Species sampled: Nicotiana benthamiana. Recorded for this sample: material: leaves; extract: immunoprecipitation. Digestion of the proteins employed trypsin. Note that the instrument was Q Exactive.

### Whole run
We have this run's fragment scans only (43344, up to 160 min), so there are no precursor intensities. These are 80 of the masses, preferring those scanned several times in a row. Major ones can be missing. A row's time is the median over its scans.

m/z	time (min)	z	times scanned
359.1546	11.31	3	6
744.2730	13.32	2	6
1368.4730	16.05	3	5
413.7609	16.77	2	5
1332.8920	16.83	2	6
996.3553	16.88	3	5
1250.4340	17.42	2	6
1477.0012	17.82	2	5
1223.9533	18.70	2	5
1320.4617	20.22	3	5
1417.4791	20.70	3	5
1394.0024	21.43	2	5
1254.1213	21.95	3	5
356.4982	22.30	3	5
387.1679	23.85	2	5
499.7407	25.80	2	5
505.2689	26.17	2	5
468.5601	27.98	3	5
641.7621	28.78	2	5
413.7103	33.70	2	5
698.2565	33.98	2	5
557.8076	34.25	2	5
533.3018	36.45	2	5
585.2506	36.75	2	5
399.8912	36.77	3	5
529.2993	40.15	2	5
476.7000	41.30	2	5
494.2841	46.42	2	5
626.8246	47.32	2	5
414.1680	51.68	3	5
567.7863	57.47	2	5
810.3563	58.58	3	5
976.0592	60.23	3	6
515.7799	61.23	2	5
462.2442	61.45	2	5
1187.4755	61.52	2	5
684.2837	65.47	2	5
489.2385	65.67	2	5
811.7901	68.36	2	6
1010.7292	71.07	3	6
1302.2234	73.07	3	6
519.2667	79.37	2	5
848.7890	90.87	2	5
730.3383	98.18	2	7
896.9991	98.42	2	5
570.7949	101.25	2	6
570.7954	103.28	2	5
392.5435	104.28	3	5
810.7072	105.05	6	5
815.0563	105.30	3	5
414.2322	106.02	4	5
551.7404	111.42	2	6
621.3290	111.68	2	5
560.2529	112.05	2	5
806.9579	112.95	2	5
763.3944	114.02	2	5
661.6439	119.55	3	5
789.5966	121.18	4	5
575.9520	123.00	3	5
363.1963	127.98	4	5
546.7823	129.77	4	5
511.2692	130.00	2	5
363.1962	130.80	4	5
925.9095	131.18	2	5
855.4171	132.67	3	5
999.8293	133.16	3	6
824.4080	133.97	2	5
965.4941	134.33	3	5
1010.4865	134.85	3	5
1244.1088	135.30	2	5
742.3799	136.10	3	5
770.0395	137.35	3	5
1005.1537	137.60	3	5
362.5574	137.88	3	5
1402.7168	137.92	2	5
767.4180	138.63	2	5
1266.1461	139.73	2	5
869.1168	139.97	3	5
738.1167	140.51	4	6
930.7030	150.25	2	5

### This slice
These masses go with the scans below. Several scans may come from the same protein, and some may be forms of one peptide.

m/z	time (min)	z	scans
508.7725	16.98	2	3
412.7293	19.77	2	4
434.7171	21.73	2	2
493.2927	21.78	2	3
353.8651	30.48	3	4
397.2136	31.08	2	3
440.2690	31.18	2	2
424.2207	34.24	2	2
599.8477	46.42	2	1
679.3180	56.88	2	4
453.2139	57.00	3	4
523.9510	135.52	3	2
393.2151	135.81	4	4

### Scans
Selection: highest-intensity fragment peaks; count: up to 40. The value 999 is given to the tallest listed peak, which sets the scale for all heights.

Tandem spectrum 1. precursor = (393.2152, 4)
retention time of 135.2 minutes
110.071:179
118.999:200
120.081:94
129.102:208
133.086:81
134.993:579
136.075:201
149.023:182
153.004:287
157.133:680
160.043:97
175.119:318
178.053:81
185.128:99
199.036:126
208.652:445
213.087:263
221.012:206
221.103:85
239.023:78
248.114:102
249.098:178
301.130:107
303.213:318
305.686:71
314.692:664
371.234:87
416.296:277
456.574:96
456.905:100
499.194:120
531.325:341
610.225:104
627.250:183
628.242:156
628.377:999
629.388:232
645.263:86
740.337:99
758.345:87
Leading candidate: ALQHYSELPDIKR (confidence 0.99)
Fragment assignments:
mz,ion
110.071,imm. H
136.075,imm. Y
157.133,a2+
175.119,y1+
185.128,b2+
208.652,y3++
213.087,int. PD
301.130,int. HY
303.213,y2+
305.686,y5-H2O++
314.692,y5++
371.234,y6++
416.296,y3+
531.325,y4+
628.377,y5+

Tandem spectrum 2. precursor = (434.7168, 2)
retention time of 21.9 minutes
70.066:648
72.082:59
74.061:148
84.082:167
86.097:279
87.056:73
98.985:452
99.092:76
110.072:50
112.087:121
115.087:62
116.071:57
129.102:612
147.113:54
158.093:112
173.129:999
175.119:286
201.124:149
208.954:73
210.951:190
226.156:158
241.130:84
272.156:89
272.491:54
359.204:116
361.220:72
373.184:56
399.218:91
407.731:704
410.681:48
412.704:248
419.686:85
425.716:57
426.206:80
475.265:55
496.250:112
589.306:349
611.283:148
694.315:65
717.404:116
Leading candidate: TRDSFSR (confidence 0.90)
Fragment assignments:
mz,ion
74.061,a1+
112.087,imm. R-NH3
158.093,y1-NH3+
175.119,y1+
241.130,b2-NH3+
373.184,b3+
425.716,precursor-H2O++
426.206,precursor-NH3++
496.250,y4+
611.283,y5+
694.315,b6+

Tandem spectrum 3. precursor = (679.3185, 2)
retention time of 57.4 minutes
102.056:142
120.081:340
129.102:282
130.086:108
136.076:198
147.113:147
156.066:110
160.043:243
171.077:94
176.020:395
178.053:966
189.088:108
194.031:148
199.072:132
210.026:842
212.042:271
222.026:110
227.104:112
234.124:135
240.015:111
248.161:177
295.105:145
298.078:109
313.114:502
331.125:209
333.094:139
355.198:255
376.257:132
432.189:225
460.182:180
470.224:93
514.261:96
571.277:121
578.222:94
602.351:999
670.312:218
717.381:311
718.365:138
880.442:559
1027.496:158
Leading candidate: ESNFYDPEKTK (confidence 0.99)
Fragment assignments:
mz,ion
102.056,a1+
120.081,imm. F
129.102,y1-H2O+
130.086,y1-NH3+
136.076,imm. Y
147.113,y1+
189.088,a2+
199.072,b2-H2O+
227.104,int. PE
248.161,y2+
313.114,b3-H2O+
331.125,b3+
355.198,int. PEK
376.257,y3+
460.182,b4-H2O+
470.224,int. DPEK
514.261,y8++
571.277,y9++
602.351,y5+
670.312,precursor-H2O++
717.381,y6+
880.442,y7+

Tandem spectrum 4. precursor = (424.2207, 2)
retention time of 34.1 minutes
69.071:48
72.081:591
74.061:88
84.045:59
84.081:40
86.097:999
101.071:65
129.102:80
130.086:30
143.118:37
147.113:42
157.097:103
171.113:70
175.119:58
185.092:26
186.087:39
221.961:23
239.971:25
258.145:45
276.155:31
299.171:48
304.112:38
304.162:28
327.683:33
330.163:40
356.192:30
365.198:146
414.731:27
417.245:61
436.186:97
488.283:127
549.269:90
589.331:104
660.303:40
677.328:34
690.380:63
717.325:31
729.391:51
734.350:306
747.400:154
Leading candidate: IGQLC[Carbamidomethyl]EK (confidence 0.99)
Fragment assignments:
mz,ion
84.045,imm. E-H2O
84.081,imm. K-NH3
86.097,imm. L/I
101.071,imm. Q
129.102,y1-H2O+
130.086,y1-NH3+
143.118,a2+
147.113,y1+
171.113,b2+
186.087,int. GQ
258.145,y2-H2O+
276.155,y2+
299.171,b3+
330.163,y5-H2O++
436.186,y3+
549.269,y4+
660.303,y5-NH3+
677.328,y5+
717.325,y6-NH3+
734.350,y6+
Probably mixed in: VGTTAIER (2+), giving b2+ 157.097, y1+ 175.119, y2+ 304.162, y3+ 417.245, y4+ 488.283, y5+ 589.331, y6+ 690.380, y7+ 747.400

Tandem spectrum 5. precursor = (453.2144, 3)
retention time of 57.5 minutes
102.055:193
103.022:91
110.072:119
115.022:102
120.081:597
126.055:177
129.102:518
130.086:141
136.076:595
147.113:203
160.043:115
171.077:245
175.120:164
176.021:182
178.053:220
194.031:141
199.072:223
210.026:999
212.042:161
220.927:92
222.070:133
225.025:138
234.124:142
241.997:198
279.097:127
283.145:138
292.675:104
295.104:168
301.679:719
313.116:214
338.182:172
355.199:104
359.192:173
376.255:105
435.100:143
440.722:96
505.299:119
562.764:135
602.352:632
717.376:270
Same neutral mass as scan 3, in a different charge state and at about the same time. Shared peaks include scan 3's y1+, y3+, y5+ and y6+.
Leading candidate: ESNFYDPEKTK (confidence 0.99)
Fragment assignments:
mz,ion
102.055,a1+
120.081,imm. F
129.102,y1-H2O+
130.086,y1-NH3+
136.076,imm. Y
147.113,y1+
199.072,b2-H2O+
279.097,int. YD
292.675,y5-H2O++
301.679,y5++
313.116,b3-H2O+
355.199,int. PEK
359.192,y6++
376.255,y3+
440.722,y7++
505.299,y4+
562.764,y9-NH3++
602.352,y5+
717.376,y6+

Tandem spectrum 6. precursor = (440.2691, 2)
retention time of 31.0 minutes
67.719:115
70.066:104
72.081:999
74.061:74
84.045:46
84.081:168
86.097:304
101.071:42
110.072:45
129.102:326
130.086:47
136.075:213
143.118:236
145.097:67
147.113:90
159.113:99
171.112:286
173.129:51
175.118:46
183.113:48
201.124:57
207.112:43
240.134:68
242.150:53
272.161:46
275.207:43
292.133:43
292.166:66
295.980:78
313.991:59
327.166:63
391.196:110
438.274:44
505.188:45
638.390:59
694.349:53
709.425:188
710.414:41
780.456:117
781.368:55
Leading candidate: VAASIYKK (confidence 0.99)
Fragment assignments:
mz,ion
72.081,imm. V
84.081,imm. K-NH3
86.097,imm. L/I
129.102,y1-H2O+
130.086,y1-NH3+
136.075,imm. Y
143.118,a2+
147.113,y1+
171.112,b2+
173.129,int. SI-CO
183.113,int. SI-H2O
201.124,int. SI
242.150,b3+
272.161,int. ASI
275.207,y2+
292.166,int. YK
438.274,y3+
638.390,y5+
709.425,y6+
780.456,y7+

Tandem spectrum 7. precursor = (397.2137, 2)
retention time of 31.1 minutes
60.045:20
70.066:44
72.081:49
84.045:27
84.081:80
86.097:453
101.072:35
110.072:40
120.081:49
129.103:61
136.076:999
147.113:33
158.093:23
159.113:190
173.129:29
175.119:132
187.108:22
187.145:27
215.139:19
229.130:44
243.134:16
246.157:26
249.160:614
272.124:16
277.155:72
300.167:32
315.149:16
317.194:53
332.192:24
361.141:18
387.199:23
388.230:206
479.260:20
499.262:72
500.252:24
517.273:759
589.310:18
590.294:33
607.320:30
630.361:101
Leading candidate: YIEAAAR (confidence 0.99)
Fragment assignments:
mz,ion
84.045,imm. E-H2O
86.097,imm. L/I
136.076,imm. Y
158.093,y1-NH3+
175.119,y1+
215.139,int. IE-CO
229.130,y2-NH3+
243.134,int. IE
246.157,y2+
249.160,a2+
272.124,int. EAA
277.155,b2+
300.167,y3-NH3+
317.194,y3+
388.230,y4+
499.262,y5-H2O+
500.252,y5-NH3+
517.273,y5+
630.361,y6+

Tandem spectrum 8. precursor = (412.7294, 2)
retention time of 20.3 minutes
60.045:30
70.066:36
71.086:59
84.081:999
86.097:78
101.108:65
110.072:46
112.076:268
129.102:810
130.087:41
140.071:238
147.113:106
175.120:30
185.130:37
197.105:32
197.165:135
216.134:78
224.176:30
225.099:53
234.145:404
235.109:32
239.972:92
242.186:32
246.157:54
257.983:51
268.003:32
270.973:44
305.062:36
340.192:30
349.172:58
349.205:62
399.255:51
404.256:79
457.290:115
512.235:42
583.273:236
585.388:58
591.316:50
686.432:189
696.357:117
Leading candidate: KIAYDSK (confidence 0.99)
Fragment assignments:
mz,ion
60.045,imm. S
84.081,imm. K-NH3
86.097,imm. L/I
101.108,a1+
129.102,y1-H2O+
130.087,y1-NH3+
147.113,y1+
216.134,y2-H2O+
224.176,b2-H2O+
234.145,y2+
242.186,b2+
349.172,y3+
512.235,y4+
583.273,y5+
591.316,b5+
696.357,y6+

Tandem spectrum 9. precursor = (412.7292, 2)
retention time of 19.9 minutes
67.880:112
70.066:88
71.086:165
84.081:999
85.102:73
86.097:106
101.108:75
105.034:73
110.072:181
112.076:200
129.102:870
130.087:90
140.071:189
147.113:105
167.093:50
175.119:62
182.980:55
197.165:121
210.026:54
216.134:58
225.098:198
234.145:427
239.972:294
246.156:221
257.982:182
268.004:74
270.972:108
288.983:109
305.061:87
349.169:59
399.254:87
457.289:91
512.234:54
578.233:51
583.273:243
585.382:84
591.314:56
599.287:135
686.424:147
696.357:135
The same precursor as scan 8 and at about the same time. Shared peaks include that scan's b5+, y1+, y2+, y3+, y4+, y5+ and y6+.
Leading candidate: KIAYDSK (confidence 0.99)
Fragment assignments:
mz,ion
84.081,imm. K-NH3
86.097,imm. L/I
101.108,a1+
129.102,y1-H2O+
130.087,y1-NH3+
147.113,y1+
216.134,y2-H2O+
234.145,y2+
349.169,y3+
512.234,y4+
583.273,y5+
591.314,b5+
696.357,y6+

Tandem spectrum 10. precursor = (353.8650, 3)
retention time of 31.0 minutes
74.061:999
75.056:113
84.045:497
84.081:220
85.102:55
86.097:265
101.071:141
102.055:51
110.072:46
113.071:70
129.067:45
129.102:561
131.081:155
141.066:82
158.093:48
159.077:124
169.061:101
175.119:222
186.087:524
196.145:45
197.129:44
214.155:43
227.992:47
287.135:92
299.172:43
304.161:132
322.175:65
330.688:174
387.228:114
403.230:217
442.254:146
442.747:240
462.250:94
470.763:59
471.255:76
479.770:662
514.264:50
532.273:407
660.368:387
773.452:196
Leading candidate: TGQIKEVER (confidence 0.99)
Fragment assignments:
mz,ion
74.061,a1+
84.045,imm. E-H2O
84.081,imm. K-NH3
86.097,imm. L/I
101.071,imm. Q
102.055,imm. E
131.081,a2+
141.066,b2-H2O+
158.093,y1-NH3+
159.077,b2+
175.119,y1+
186.087,int. GQ
287.135,b3+
299.172,int. GQI
304.161,y2+
322.175,y5-NH3++
330.688,y5++
387.228,y6++
403.230,y3+
442.254,y7-H2O++
442.747,y7-NH3++
470.763,y8-H2O++
471.255,y8-NH3++
479.770,y8++
514.264,y4-H2O+
532.273,y4+
660.368,y5+
773.452,y6+

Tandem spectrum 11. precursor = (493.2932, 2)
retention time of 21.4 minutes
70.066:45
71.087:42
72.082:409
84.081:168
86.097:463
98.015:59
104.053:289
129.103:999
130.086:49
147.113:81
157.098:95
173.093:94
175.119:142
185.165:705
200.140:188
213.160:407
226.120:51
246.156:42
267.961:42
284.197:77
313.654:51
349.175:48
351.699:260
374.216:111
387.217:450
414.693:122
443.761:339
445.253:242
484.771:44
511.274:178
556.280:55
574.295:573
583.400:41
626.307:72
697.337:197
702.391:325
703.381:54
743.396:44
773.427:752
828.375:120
Leading candidate: VLAKEAAQR (confidence 0.98)
Fragment assignments:
mz,ion
72.082,imm. V
84.081,imm. K-NH3
86.097,imm. L/I
175.119,y1+
185.165,a2+
200.140,int. AK
213.160,b2+
284.197,b3+
351.699,y6++
374.216,y3+
387.217,y7++
443.761,y8++
445.253,y4+
556.280,y5-H2O+
574.295,y5+
702.391,y6+
773.427,y7+

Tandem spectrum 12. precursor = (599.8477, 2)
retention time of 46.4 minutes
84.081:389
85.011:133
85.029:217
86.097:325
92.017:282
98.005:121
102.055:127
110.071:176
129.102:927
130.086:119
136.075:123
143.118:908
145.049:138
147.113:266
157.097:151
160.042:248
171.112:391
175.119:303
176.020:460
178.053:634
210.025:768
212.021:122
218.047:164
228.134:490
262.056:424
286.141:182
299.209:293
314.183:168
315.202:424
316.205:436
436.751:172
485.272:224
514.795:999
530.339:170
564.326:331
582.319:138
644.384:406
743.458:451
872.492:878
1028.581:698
Leading candidate: AVGVEVNKQVR (confidence 0.99)
Fragment assignments:
mz,ion
84.081,imm. K-NH3
102.055,imm. E
129.102,int. VG-CO
143.118,a2+
157.097,int. VG
171.112,b2+
175.119,y1+
228.134,b3+
286.141,int. GVE
314.183,y5-NH3++
436.751,y7++
514.795,y9++
530.339,y4+
564.326,y10++
644.384,y5+
743.458,y6+
872.492,y7+
1028.581,y9+

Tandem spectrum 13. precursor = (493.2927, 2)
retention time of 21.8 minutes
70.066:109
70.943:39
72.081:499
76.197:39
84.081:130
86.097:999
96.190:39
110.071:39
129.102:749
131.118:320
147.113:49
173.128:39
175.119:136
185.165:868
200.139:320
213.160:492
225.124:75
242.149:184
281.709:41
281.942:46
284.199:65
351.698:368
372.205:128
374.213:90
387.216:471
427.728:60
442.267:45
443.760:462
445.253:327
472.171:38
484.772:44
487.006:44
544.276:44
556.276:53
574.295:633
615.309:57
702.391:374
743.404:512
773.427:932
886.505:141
Same precursor as scan 11 and at about the same time. The peaks in common include scan 11's y3+, y4+, y5+, y6+, y6++, y7+, y7++ and y8++.
Leading candidate: VLAKEAAQR (confidence 0.98)
Fragment assignments:
mz,ion
72.081,imm. V
84.081,imm. K-NH3
86.097,imm. L/I
175.119,y1+
185.165,a2+
200.139,int. AK
213.160,b2+
284.199,b3+
351.698,y6++
374.213,y3+
387.216,y7++
442.267,int. LAKE
443.760,y8++
445.253,y4+
574.295,y5+
702.391,y6+
773.427,y7+
886.505,y8+

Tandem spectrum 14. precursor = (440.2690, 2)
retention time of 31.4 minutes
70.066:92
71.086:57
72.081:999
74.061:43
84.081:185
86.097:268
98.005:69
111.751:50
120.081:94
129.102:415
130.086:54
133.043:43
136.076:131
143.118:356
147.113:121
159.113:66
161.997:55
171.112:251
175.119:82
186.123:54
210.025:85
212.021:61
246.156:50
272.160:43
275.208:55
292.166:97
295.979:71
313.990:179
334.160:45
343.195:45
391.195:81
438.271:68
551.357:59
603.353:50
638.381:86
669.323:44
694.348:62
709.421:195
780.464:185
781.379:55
The same precursor as scan 6 and at about the same time. Recurring here: that scan's b2+, y1+, y2+, y3+, y5+, y6+ and y7+.
Leading candidate: VAASIYKK (confidence 0.99)
Fragment assignments:
mz,ion
72.081,imm. V
84.081,imm. K-NH3
86.097,imm. L/I
129.102,y1-H2O+
130.086,y1-NH3+
136.076,imm. Y
143.118,a2+
147.113,y1+
171.112,b2+
272.160,int. ASI
275.208,y2+
292.166,int. YK
343.195,int. AASI
438.271,y3+
551.357,y4+
638.381,y5+
709.421,y6+
780.464,y7+

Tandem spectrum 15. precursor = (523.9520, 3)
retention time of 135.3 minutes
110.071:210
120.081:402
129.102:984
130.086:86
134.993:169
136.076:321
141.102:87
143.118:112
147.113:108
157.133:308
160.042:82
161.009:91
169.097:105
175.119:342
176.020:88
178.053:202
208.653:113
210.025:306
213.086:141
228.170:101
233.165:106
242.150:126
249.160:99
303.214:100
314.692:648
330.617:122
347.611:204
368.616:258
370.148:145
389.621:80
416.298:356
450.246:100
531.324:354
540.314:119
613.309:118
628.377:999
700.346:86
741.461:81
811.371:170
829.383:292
Same neutral mass as scan 1, in a different charge state and at about the same time. Shared peaks include that scan's y1+, y2+, y3+, y3++, y4+, y5+ and y5++.
Leading candidate: ALQHYSELPDIKR (confidence 0.99)
Fragment assignments:
mz,ion
110.071,imm. H
136.076,imm. Y
157.133,a2+
175.119,y1+
208.653,y3++
213.086,int. PD
242.150,int. LQ
303.214,y2+
314.692,y5++
416.298,y3+
450.246,b4+
531.324,y4+
613.309,b5+
628.377,y5+
700.346,b6+
741.461,y6+
811.371,b7-H2O+
829.383,b7+

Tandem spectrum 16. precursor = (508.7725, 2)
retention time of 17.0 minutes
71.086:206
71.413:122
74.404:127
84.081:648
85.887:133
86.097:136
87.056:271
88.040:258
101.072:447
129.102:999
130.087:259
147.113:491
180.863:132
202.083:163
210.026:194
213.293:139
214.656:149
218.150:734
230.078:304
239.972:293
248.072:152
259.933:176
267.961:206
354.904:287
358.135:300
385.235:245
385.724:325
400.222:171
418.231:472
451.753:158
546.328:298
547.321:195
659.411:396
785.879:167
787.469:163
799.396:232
Leading candidate: NDQLKAEAK (confidence 0.99)
Fragment assignments:
mz,ion
84.081,imm. K-NH3
86.097,imm. L/I
87.056,a1+
88.040,imm. D
101.072,imm. Q
129.102,y1-H2O+
130.087,y1-NH3+
147.113,y1+
202.083,a2+
218.150,y2+
230.078,b2+
358.135,b3+
385.235,y7-H2O++
385.724,y7-NH3++
400.222,y4-H2O+
418.231,y4+
451.753,y8++
546.328,y5+
659.411,y6+
787.469,y7+
799.396,b7+

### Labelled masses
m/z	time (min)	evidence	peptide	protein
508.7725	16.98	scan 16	NDQLKAEAK	60S ribosomal protein L21-1-like (A0A1U7V4L1)
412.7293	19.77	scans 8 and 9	KIAYDSK	60S acidic ribosomal protein P0 (A0A1U7XYU9)
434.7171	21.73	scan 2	TRDSFSR	60S ribosomal protein L21-1-like (A0A1U7V4L1)
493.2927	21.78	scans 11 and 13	VLAKEAAQR	60S ribosomal protein L7a (A0A1U7VZX4)
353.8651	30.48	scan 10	TGQIKEVER	Clathrin heavy chain (A0A1U7UQZ7)
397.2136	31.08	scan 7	YIEAAAR	Clathrin heavy chain (A0A1U7UQZ7)
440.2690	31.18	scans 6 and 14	VAASIYKK	Clathrin heavy chain (A0A1U7UQZ7)
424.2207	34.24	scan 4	IGQLC[Carbamidomethyl]EK	Clathrin heavy chain (A0A1U7UQZ7)
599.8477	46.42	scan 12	AVGVEVNKQVR	60S ribosomal protein L21-1-like (A0A1U7V4L1)
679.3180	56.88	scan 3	ESNFYDPEKTK	Clathrin heavy chain (A0A1U7UQZ7)
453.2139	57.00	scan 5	ESNFYDPEKTK	Clathrin heavy chain (A0A1U7UQZ7)
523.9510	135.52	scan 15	ALQHYSELPDIKR	Clathrin heavy chain (A0A1U7UQZ7)
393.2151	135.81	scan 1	ALQHYSELPDIKR	Clathrin heavy chain (A0A1U7UQZ7)

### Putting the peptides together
- Scans 1, 3, 4, 5, 6, 7, 10, 14 and 15: 6 peptides of Clathrin heavy chain (LOC104211205, A0A1U7UQZ7, Nicotiana sylvestris). These scans cover residues 627-633, 640-652, 745-760, 764-774 and 1524-1531 of its 1707 residues.
- Scans 2, 12 and 16: 3 peptides of 60S ribosomal protein L21-1-like (LOC104215088, A0A1U7V4L1, Nicotiana sylvestris). These scans cover residues 11-17, 71-81 and 112-120 of its 164 residues.